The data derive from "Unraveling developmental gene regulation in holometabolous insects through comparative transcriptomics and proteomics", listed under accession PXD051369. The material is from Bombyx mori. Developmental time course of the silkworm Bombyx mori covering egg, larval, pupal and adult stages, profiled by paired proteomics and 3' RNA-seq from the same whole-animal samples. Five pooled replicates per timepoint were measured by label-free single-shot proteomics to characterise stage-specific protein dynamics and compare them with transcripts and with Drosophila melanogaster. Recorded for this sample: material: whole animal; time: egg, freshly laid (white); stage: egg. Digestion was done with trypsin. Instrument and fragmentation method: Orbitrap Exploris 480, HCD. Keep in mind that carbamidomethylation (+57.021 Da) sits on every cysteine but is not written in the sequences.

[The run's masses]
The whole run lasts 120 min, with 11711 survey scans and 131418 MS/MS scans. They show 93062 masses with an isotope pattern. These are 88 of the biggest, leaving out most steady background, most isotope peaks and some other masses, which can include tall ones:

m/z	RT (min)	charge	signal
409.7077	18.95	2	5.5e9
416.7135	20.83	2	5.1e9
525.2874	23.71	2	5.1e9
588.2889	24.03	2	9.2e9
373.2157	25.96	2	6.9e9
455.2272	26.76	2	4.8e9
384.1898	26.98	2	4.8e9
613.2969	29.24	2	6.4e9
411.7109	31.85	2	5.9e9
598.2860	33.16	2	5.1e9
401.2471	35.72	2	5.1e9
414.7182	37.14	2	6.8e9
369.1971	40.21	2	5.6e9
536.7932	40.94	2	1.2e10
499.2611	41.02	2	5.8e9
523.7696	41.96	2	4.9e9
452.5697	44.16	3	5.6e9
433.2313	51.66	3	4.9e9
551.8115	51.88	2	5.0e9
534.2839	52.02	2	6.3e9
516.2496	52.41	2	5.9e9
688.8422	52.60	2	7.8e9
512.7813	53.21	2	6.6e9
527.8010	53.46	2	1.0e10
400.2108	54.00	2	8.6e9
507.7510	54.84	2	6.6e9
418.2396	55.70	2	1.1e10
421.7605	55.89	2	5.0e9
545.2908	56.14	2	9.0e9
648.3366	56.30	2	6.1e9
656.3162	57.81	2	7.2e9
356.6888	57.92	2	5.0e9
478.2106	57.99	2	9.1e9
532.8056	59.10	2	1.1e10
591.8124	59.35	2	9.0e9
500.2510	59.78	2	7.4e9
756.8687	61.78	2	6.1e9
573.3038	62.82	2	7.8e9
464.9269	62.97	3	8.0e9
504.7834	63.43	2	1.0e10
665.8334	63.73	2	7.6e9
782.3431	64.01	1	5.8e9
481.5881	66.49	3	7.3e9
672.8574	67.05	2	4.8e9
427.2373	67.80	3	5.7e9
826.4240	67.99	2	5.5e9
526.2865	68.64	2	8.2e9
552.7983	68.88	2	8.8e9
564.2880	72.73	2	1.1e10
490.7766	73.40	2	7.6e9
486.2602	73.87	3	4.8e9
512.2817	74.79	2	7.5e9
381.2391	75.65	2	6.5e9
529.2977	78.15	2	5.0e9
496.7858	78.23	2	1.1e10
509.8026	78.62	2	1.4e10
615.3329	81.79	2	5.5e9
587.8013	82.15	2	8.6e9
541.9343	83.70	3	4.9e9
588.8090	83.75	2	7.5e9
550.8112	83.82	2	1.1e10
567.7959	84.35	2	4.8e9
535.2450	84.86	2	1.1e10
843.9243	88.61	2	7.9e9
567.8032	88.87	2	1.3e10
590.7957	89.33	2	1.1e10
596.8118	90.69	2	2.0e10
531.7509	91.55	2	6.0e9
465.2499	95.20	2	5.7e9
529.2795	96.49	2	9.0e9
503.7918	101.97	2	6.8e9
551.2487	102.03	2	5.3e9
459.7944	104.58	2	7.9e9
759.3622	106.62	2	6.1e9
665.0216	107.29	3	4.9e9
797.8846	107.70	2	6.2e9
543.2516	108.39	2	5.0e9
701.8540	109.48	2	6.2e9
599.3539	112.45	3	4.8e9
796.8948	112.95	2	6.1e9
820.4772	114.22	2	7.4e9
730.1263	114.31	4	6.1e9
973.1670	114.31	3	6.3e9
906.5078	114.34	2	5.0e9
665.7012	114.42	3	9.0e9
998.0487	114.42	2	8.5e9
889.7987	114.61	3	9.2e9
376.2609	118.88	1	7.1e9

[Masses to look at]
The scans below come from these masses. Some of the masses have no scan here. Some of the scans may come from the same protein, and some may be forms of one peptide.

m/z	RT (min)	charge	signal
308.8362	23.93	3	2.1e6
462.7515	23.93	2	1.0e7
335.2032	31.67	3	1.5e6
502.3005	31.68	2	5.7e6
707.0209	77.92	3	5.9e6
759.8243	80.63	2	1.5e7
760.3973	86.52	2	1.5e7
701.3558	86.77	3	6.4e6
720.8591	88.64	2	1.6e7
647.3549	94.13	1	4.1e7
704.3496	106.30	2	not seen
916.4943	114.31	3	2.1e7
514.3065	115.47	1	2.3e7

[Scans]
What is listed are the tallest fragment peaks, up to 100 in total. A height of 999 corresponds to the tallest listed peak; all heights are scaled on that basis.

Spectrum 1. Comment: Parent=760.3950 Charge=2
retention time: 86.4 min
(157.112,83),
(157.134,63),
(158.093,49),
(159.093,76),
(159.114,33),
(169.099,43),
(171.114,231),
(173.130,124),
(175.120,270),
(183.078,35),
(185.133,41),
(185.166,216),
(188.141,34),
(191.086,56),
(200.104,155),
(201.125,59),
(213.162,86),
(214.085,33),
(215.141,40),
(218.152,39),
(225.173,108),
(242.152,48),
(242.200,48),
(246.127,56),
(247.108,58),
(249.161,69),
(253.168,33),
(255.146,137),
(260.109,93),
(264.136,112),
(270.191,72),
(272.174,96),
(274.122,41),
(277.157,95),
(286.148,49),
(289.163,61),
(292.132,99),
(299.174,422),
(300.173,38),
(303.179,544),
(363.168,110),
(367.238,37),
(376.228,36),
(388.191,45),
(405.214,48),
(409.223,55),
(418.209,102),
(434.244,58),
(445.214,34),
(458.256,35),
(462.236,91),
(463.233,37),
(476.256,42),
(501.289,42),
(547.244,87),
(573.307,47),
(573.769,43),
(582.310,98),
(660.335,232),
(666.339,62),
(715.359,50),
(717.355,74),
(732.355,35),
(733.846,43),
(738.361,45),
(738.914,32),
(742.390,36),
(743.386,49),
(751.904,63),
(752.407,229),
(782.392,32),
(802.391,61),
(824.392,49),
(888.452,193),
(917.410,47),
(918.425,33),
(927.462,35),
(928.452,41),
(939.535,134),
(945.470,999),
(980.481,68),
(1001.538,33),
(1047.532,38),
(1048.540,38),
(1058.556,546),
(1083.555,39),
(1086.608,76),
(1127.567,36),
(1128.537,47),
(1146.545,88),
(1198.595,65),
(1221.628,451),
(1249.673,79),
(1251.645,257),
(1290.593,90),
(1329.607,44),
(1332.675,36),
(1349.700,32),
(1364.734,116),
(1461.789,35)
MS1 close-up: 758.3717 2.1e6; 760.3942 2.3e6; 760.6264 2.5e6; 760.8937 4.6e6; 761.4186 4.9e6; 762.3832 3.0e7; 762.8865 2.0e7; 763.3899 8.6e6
Assignment: VAQYLGEVLEDQR
Probability correct: 99%
From: V-type proton ATPase subunit C (692828, Q2F673)
Ions assigned: 158.093 is y1-NH3, 171.114 is b2, 175.120 is y1, 185.166 is internal VL-CO, 200.104 is internal AQ, 213.162 is internal VL, 249.161 is internal YL-CO, 264.136 is internal QY-CO, 277.157 is internal YL, 292.132 is internal QY, 299.174 is b3, 303.179 is y2, 363.168 is internal AQY, 405.214 is internal QYL, 418.209 is y3, 434.244 is a4, 445.214 is b4-NH3, 462.236 is b4, 476.256 is internal AQYL, 660.335 is y5, 666.339 is y11-H2O++, 888.452 is y7, 927.462 is y8-H2O, 928.452 is y8-NH3, 945.470 is y8, 1058.556 is y9, 1221.628 is y10

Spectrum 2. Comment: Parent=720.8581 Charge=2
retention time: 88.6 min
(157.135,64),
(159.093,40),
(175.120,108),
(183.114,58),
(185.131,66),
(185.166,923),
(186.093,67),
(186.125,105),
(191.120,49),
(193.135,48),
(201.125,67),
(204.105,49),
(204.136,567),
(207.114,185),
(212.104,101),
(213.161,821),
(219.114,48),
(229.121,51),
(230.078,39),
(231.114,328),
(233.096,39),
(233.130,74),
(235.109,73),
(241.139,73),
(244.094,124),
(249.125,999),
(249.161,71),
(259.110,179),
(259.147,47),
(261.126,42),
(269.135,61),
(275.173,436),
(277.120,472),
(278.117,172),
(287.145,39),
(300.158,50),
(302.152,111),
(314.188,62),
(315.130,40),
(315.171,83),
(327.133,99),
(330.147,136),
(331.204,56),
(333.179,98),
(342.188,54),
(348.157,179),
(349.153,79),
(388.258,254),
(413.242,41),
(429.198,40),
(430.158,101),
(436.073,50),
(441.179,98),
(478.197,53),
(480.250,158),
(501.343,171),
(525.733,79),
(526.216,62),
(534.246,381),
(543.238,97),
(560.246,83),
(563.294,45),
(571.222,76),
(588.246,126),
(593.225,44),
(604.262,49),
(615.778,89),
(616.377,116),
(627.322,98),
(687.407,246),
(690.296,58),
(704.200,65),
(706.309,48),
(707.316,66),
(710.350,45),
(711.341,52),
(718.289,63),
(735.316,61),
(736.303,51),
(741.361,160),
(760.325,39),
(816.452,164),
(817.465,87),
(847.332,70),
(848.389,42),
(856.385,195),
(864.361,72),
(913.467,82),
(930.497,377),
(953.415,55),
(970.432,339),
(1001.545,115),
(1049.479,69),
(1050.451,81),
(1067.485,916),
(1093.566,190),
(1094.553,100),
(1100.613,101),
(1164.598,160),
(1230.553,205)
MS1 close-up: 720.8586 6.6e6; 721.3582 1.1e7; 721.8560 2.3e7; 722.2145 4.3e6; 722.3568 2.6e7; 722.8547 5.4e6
Assignment: EFAYNEADLLAGK
Probability correct: 99%
From: V-type proton ATPase subunit C (692828, Q2F673)
Ions assigned: 186.125 is y2-H2O, 204.136 is y2, 249.125 is a2, 259.110 is b2-H2O, 275.173 is y3, 277.120 is b2, 300.158 is internal ADL, 315.130 is internal NEA, 330.147 is b3-H2O, 348.157 is b3, 349.153 is internal AYN, 388.258 is y4, 413.242 is internal ADLL, 429.198 is internal EADL, 430.158 is internal NEAD, 478.197 is internal AYNE, 501.343 is y5, 616.377 is y6, 687.407 is y7, 736.303 is b6-H2O, 816.452 is y8, 913.467 is y9-NH3, 930.497 is y9, 1093.566 is y10, 1164.598 is y11
Looks chimeric with: VLYPNDNFFEGK (2+, m/z 721.85): 213.161 is b2, 333.179 is y3, 480.250 is y4, 627.322 is y5, 741.361 is y6, 856.385 is y7, 970.432 is y8, 1067.485 is y9, 1230.553 is y10

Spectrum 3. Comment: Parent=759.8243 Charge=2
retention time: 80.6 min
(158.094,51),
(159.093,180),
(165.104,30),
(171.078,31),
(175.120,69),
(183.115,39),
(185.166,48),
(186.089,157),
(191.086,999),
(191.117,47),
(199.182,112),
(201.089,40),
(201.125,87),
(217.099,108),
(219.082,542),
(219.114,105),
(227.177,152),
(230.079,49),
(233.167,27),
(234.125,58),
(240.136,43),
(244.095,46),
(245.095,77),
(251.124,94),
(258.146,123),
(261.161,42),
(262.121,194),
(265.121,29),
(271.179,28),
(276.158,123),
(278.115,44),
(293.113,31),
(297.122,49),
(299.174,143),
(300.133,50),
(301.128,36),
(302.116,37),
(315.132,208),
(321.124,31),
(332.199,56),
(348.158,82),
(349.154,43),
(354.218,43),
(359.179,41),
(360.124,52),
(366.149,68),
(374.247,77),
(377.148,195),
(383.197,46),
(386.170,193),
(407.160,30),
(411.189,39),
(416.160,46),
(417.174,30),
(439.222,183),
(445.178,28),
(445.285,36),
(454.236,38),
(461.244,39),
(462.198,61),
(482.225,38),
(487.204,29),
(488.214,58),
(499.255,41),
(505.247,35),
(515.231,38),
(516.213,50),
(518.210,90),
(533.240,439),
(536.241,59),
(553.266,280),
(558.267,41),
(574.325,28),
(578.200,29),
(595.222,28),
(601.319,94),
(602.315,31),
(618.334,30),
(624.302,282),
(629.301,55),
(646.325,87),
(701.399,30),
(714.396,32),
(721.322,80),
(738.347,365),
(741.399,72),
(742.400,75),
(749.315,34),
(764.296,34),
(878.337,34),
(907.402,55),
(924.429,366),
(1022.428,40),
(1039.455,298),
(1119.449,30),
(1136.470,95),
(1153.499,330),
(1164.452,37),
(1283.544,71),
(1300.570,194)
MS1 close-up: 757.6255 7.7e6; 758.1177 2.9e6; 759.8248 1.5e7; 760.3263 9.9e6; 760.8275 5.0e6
Assignment: SMFNDWNANYEK
Probability correct: 99%
From: V-type proton ATPase subunit C (692828, Q2F673)
Ions assigned: 158.094 is internal NA-CO, 159.093 is immonium W, 186.089 is internal NA, 191.086 is a2, 219.082 is b2, 230.079 is internal ND, 234.125 is internal FN-CO, 258.146 is y2-H2O, 262.121 is internal FN, 265.121 is internal YE-CO, 276.158 is y2, 278.115 is internal NY, 293.113 is internal YE, 300.133 is internal NAN, 302.116 is internal DW, 349.154 is internal ANY, 366.149 is b3, 377.148 is internal FND, 407.160 is internal NYE, 416.160 is internal NDW, 439.222 is y3, 536.241 is y4-NH3, 553.266 is y4, 578.200 is b5-NH3, 595.222 is b5, 624.302 is y5, 721.322 is y6-NH3, 738.347 is y6, 907.402 is y7-NH3, 924.429 is y7, 1022.428 is y8-NH3, 1039.455 is y8, 1136.470 is y9-NH3, 1153.499 is y9, 1283.544 is y10-NH3, 1300.570 is y10

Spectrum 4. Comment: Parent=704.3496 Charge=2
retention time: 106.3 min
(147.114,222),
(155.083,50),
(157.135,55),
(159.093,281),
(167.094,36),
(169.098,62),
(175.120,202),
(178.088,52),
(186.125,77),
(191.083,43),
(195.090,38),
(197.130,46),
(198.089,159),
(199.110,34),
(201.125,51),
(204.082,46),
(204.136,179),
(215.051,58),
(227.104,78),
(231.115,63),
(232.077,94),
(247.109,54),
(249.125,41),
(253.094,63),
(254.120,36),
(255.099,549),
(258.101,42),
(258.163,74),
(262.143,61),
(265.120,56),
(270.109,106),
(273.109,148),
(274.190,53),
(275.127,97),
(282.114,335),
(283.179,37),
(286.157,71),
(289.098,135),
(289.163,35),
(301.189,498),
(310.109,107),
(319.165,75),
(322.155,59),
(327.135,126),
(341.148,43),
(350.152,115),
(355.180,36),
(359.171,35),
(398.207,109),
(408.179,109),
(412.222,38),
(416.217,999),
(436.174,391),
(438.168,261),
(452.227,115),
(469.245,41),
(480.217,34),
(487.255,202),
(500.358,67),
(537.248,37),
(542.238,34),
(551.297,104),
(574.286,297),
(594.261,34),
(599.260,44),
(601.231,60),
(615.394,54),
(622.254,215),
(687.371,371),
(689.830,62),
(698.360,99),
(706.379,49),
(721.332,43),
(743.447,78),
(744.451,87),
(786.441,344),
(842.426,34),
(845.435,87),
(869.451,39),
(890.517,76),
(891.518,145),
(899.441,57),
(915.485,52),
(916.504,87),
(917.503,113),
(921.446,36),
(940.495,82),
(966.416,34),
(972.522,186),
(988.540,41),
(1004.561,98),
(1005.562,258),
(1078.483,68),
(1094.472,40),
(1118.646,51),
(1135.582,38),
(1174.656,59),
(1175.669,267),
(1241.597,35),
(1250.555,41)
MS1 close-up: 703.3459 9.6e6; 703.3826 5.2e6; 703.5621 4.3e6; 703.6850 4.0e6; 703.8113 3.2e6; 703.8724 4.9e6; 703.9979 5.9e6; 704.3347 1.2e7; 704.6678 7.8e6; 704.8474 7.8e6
Assignment: (ac)-TEYWVISAPGDK
Probability correct: 99%
From: V-type proton ATPase subunit C (692828, Q2F673)
Ions assigned: 147.114 is y1, 155.083 is internal PG, 159.093 is immonium W, 169.098 is internal AP, 201.125 is internal IS, 255.099 is b2-H2O, 258.163 is internal WV-CO, 262.143 is y2, 270.109 is internal PGD, 273.109 is b2, 286.157 is internal WV, 319.165 is y3, 322.155 is internal YW-CO, 341.148 is internal APGD, 350.152 is internal YW, 398.207 is y4-H2O, 408.179 is a3, 416.217 is y4, 436.174 is b3, 469.245 is y5-H2O, 487.255 is y5, 574.286 is y6, 594.261 is a4, 622.254 is b4, 687.371 is y7, 721.332 is b5, 786.441 is y8, 921.446 is b7, 972.522 is y9, 1135.582 is y10
Looks chimeric with: ACGLNFQDLIVR (2+, m/z 703.37): 175.120 is y1, 232.077 is b2, 274.190 is y2, 289.098 is b3, 500.358 is y4, 743.447 is y6, 890.517 is y7, 1004.561 is y8

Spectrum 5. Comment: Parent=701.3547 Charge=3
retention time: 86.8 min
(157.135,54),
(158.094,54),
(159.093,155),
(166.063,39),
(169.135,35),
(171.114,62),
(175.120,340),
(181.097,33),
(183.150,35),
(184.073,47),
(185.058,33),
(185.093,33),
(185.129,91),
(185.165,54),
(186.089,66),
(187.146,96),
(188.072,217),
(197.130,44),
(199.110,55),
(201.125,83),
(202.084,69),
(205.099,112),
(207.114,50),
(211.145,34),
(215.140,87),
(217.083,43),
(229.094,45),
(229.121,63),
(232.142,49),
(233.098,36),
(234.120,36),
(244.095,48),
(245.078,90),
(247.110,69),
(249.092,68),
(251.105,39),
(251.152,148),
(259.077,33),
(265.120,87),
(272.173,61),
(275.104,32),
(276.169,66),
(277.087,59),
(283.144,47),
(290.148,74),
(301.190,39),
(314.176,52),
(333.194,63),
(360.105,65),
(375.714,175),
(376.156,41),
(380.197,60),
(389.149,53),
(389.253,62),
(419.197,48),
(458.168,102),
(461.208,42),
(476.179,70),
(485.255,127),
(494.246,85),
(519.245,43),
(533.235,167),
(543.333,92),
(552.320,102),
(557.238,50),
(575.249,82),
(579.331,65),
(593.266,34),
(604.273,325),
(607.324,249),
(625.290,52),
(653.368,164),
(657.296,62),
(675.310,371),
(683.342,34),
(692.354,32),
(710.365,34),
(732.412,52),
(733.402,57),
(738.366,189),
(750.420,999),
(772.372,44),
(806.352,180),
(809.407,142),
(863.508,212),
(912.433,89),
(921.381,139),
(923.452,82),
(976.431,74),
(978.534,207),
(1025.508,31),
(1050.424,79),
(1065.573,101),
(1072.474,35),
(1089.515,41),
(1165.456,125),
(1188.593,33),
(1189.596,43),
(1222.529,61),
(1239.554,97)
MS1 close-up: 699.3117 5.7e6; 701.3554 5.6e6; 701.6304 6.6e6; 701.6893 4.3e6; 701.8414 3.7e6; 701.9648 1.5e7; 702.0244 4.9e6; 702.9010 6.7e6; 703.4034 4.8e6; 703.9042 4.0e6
Assignment: LHENLMANNSDLPTYLTR
Probability correct: 99%
From: V-type proton ATPase subunit C (692828, Q2F673)
Ions assigned: 158.094 is y1-NH3, 175.120 is y1, 251.152 is b2, 276.169 is y2, 375.714 is y6++, 380.197 is b3, 389.253 is y3, 494.246 is b4, 519.245 is b9++, 552.320 is y4, 579.331 is a5, 607.324 is b5, 653.368 is y5, 732.412 is y6-H2O, 733.402 is y6-NH3, 738.366 is b6, 750.420 is y6, 809.407 is b7, 863.508 is y7, 923.452 is b8, 978.534 is y8, 1065.573 is y9, 1222.529 is b11-NH3, 1239.554 is b11
Looks chimeric with: EYNSVMTLDEDMAANEDR (3+, m/z 701.63): 290.148 is y2, 533.235 is y4, 593.266 is b5, 604.273 is y5, 675.310 is y6, 806.352 is y7, 921.381 is y8, 1050.424 is y9, 1165.456 is y10

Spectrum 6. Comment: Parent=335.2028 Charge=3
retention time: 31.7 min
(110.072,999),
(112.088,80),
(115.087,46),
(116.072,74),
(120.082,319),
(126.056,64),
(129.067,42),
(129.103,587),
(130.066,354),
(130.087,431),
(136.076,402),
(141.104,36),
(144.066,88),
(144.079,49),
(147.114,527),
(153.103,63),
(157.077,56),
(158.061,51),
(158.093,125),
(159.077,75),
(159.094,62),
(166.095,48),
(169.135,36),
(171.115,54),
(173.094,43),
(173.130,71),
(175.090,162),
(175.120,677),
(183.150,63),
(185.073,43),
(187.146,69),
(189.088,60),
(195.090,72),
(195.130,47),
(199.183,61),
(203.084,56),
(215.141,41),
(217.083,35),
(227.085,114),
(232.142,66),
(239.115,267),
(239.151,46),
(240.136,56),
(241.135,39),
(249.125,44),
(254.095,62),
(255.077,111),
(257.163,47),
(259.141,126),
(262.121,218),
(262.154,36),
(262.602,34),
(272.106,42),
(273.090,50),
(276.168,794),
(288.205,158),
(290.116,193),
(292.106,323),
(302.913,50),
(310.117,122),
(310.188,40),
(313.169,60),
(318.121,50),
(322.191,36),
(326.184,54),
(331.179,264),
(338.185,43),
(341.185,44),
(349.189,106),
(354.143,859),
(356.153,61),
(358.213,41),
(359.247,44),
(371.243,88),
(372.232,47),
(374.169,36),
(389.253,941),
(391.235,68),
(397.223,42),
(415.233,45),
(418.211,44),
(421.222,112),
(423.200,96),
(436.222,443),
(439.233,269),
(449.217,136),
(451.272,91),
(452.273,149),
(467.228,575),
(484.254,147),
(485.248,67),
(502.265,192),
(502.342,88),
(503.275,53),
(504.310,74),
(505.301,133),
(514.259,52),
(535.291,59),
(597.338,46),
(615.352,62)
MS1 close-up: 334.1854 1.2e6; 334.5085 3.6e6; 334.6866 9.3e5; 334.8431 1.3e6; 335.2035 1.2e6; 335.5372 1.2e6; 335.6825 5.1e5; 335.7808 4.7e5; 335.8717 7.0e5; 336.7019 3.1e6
Assignment: KQTGSLLTR
Probability correct: 99%
From: V-type proton ATPase subunit C (692828, Q2F673)
Ions assigned: 112.088 is immonium R-NH3, 120.082 is b2-H2O++, 158.093 is y1-NH3, 175.120 is y1, 195.130 is y3++, 239.151 is b2-H2O, 240.136 is b2-NH3, 257.163 is b2, 259.141 is y2-NH3, 276.168 is y2, 341.185 is b3-NH3, 358.213 is b3, 371.243 is y3-H2O, 374.169 is internal QTGS, 389.253 is y3, 397.223 is b4-H2O, 415.233 is b4, 484.254 is b5-H2O, 502.265 is b5, 502.342 is y4, 597.338 is b6-H2O, 615.352 is b6

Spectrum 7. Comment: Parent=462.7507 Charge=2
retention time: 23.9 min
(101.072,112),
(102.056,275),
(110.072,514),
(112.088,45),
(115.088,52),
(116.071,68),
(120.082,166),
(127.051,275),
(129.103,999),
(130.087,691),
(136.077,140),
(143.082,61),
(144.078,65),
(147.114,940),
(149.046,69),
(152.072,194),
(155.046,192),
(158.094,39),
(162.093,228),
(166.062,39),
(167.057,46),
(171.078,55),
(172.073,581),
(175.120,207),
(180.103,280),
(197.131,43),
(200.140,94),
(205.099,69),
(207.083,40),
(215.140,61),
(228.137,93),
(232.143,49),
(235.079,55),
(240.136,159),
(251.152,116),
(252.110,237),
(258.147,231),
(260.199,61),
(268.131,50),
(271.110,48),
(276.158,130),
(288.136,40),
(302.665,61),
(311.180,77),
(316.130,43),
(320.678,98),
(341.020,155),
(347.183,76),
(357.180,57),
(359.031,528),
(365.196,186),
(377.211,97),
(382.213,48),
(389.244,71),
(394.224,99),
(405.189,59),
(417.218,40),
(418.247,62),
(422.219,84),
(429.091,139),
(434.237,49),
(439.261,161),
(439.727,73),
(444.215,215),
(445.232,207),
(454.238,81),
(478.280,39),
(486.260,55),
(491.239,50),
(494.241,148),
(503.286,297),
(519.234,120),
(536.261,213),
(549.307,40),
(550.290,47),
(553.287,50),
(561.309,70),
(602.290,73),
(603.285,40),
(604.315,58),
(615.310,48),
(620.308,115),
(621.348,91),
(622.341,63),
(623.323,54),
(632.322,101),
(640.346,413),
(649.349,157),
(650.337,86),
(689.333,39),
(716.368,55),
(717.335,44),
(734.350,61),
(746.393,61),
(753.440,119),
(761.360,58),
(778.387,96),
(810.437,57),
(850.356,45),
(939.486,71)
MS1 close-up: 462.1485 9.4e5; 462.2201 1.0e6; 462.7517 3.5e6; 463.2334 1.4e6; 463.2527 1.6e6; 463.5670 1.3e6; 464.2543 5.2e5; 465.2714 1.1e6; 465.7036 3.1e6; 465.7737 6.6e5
Assignment: GNLHNLEK
Probability correct: 99%
From: V-type proton ATPase subunit C (692828, Q2F673)
Ions assigned: 102.056 is immonium E, 110.072 is immonium H, 129.103 is y1-H2O, 130.087 is y1-NH3, 144.078 is a2, 147.114 is y1, 155.046 is b2-NH3, 172.073 is b2, 200.140 is internal NL-CO, 228.137 is internal NL, 251.152 is internal LH, 252.110 is internal HN, 258.147 is y2-H2O, 268.131 is b3-NH3, 276.158 is y2, 320.678 is y5++, 357.180 is internal NLE, 365.196 is internal NLH, 389.244 is y3, 394.224 is a4, 405.189 is b4-NH3, 422.219 is b4, 434.237 is y7++, 454.238 is parent-NH3++, 478.280 is internal LHNL, 486.260 is y4-NH3, 494.241 is internal HNLE, 503.286 is y4, 519.234 is b5-NH3, 536.261 is b5, 621.348 is a6, 622.341 is y5-H2O, 623.323 is y5-NH3, 632.322 is b6-NH3, 640.346 is y5, 649.349 is b6, 753.440 is y6, 761.360 is b7-NH3, 778.387 is b7

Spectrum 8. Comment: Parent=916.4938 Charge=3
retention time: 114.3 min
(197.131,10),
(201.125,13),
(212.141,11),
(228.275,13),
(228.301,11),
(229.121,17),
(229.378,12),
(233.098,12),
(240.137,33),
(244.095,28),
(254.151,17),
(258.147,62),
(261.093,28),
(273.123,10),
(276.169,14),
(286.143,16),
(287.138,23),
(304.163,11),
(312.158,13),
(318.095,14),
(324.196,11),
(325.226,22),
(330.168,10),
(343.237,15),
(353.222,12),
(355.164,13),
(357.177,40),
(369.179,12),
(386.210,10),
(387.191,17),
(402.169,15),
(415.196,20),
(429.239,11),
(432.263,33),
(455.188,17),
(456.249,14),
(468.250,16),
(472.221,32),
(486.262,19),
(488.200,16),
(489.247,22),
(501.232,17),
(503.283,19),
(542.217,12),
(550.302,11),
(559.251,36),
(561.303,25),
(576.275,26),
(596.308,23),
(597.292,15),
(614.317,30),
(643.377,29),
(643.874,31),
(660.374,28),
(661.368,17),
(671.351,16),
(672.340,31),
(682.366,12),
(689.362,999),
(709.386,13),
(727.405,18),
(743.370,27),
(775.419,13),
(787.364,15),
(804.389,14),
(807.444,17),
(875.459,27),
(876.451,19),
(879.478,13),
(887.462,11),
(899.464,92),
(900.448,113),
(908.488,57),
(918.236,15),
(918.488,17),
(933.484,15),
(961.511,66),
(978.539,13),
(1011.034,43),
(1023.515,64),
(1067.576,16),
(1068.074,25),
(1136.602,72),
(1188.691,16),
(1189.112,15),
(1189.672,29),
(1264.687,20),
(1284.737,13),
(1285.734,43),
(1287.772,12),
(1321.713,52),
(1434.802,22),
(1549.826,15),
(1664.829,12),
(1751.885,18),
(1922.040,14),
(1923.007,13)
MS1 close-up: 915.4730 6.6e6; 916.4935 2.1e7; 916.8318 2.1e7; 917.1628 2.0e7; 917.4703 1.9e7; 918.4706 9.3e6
Assignment: VGTLDQLVGLSDDLGKLDTFVEGVTR
Probability correct: 99%
From: V-type proton ATPase subunit C (692828, Q2F673)
Ions assigned: 240.137 is b3-H2O, 258.147 is b3, 276.169 is y2, 286.143 is internal DLG, 312.158 is internal TLD-H2O, 318.095 is internal SDD, 330.168 is internal TLD, 353.222 is b4-H2O, 357.177 is internal LDQ, 387.191 is internal GTLD, 432.263 is y4, 456.249 is internal DQLV, 468.250 is b5-H2O, 486.262 is b5, 561.303 is y5, 596.308 is b6-H2O, 597.292 is b6-NH3, 614.317 is b6, 660.374 is y6, 661.368 is y12++, 709.386 is b7-H2O, 727.405 is b7, 775.419 is y14++, 807.444 is y7, 876.451 is y16++, 908.488 is y8, 961.511 is y18++, 1011.034 is y19++, 1023.515 is y9, 1067.576 is y20++, 1068.074 is y20++ M+1, 1136.602 is y10, 1189.112 is y22++, 1264.687 is y11, 1321.713 is y12, 1434.802 is y13, 1549.826 is y14, 1664.829 is y15, 1751.885 is y16, 1923.007 is b19-H2O

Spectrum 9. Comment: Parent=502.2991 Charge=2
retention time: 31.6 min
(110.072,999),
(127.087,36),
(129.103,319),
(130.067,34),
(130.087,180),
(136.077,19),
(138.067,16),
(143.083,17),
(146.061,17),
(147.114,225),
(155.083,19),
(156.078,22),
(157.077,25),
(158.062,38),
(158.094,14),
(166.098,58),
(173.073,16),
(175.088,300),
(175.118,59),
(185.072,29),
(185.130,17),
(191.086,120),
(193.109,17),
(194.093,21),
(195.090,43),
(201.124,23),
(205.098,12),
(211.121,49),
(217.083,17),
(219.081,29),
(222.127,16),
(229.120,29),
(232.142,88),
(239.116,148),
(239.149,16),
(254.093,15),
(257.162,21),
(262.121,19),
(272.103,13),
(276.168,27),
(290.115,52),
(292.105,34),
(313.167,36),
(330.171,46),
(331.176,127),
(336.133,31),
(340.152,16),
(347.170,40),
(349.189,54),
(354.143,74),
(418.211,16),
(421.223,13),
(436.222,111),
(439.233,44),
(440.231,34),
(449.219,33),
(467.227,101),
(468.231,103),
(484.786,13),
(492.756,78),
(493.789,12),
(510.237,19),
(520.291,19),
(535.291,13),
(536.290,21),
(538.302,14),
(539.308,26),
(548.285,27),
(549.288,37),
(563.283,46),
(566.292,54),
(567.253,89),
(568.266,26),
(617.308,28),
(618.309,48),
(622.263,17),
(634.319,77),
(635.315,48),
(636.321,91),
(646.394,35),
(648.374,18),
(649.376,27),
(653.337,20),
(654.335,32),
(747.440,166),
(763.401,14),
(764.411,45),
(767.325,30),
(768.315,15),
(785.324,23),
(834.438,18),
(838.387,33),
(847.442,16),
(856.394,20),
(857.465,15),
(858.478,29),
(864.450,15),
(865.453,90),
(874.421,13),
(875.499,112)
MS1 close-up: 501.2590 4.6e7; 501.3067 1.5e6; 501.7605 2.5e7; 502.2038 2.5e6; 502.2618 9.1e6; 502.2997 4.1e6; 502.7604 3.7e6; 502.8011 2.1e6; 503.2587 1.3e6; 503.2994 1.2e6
The same neutral mass as scan 6, in a different charge state and at about the same time. Recurring here: scan 6's b2, y1 and y2.
Assignment: KQTGSLLTR
Probability correct: 90%
From: V-type proton ATPase subunit C (692828, Q2F673)
Ions assigned: 158.094 is y1-NH3, 175.118 is y1, 239.149 is b2-H2O, 257.162 is b2, 276.168 is y2, 493.789 is parent-NH3++, 646.394 is y6, 747.440 is y7, 858.478 is y8-NH3, 875.499 is y8

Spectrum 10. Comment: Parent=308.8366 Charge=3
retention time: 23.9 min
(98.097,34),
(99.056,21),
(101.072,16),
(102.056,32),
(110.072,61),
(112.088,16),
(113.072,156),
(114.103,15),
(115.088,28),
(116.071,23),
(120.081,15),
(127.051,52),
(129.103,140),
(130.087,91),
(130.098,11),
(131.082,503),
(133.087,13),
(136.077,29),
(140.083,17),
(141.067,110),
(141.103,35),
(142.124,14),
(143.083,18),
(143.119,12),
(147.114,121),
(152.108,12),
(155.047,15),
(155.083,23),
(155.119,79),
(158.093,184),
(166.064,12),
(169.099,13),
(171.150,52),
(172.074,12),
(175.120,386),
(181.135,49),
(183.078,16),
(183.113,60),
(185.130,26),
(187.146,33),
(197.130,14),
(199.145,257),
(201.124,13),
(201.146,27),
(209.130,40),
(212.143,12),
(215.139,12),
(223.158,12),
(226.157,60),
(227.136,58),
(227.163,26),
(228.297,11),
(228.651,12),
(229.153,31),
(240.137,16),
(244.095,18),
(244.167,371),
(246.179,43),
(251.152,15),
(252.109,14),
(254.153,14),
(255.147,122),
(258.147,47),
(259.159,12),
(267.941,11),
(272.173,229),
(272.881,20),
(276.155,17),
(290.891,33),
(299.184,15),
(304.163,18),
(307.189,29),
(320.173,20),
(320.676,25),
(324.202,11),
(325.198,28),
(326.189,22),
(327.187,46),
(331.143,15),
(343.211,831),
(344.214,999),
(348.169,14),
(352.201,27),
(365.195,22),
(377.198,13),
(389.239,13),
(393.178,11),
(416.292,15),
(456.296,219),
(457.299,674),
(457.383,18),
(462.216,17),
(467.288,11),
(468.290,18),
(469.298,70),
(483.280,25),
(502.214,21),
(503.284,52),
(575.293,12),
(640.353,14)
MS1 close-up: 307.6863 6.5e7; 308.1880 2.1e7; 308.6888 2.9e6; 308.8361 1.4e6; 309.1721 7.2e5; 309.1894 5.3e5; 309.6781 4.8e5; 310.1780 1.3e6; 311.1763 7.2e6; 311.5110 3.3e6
Same neutral mass as scan 7, in a different charge state and at about the same time. Recurring here: scan 7's b2, y1, y2, y3, y4, y5 and y5++.
Assignment: GNLHNLEK
Probability correct: 90%
From: V-type proton ATPase subunit C (692828, Q2F673)
Ions assigned: 102.056 is immonium E, 110.072 is immonium H, 129.103 is y1-H2O, 130.087 is y1-NH3, 147.114 is y1, 155.047 is b2-NH3, 172.074 is b2, 258.147 is y2-H2O, 276.155 is y2, 320.676 is y5++, 389.239 is y3, 503.284 is y4, 640.353 is y5

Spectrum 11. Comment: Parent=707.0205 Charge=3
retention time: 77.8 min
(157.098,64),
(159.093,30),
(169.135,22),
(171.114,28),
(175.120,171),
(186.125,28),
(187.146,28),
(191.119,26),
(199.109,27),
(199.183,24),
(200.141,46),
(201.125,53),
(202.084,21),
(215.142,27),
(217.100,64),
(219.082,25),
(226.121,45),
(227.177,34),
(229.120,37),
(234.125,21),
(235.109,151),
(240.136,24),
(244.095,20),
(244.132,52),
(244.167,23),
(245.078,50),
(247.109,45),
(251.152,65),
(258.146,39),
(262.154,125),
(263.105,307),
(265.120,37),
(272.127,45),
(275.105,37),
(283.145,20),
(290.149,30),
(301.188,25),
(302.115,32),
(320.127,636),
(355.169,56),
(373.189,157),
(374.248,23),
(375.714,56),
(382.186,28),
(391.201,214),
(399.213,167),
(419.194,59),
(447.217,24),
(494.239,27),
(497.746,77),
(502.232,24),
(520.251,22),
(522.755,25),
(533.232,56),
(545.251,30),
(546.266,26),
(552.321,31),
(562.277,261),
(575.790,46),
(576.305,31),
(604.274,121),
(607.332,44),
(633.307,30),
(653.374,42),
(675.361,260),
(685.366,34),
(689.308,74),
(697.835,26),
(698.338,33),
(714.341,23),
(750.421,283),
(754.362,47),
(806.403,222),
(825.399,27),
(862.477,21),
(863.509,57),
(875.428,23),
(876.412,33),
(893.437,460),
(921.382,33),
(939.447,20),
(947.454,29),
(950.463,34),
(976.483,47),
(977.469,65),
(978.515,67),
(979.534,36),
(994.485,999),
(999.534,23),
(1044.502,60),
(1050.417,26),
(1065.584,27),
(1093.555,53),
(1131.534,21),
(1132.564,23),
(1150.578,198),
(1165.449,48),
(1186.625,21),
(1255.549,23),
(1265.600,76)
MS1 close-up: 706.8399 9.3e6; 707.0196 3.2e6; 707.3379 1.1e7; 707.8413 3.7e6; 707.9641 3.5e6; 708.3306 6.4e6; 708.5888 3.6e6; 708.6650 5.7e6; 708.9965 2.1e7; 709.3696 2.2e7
Assignment: LHENLM(ox)ANNSDLPTYLTR picked at isotope +1
Probability correct: 90%
From: V-type proton ATPase subunit C (692828, Q2F673)
Ions assigned: 175.120 is y1, 186.125 is y3-H2O++, 251.152 is b2, 375.714 is y6++, 494.239 is b4, 552.321 is y4, 607.332 is b5, 653.374 is y5, 750.421 is y6, 754.362 is b6, 825.399 is b7, 863.509 is y7, 939.447 is b8, 1255.549 is b11

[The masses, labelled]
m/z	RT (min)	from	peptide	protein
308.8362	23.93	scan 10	GNLHNLEK	V-type proton ATPase subunit C (Q2F673)
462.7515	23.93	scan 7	GNLHNLEK	V-type proton ATPase subunit C (Q2F673)
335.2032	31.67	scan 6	KQTGSLLTR	V-type proton ATPase subunit C (Q2F673)
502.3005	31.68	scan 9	KQTGSLLTR	V-type proton ATPase subunit C (Q2F673)
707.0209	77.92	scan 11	LHENLM(ox)ANNSDLPTYLTR picked at isotope +1	V-type proton ATPase subunit C (Q2F673)
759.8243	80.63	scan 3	SMFNDWNANYEK	V-type proton ATPase subunit C (Q2F673)
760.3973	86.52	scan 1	VAQYLGEVLEDQR	V-type proton ATPase subunit C (Q2F673)
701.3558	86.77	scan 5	LHENLMANNSDLPTYLTR	V-type proton ATPase subunit C (Q2F673)
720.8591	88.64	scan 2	EFAYNEADLLAGK	V-type proton ATPase subunit C (Q2F673)
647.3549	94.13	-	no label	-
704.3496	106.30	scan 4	(ac)-TEYWVISAPGDK	V-type proton ATPase subunit C (Q2F673)
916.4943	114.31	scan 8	VGTLDQLVGLSDDLGKLDTFVEGVTR	V-type proton ATPase subunit C (Q2F673)
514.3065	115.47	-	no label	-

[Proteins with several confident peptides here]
- Scans 1, 2, 3, 4, 5, 6, 7, 8, 9, 10 and 11: 8 peptides of V-type proton ATPase subunit C (692828, Q2F673). These scans cover residues 2-13, 44-69, 71-83, 86-103, 147-163, 191-202 and 249-261 of its 386 residues.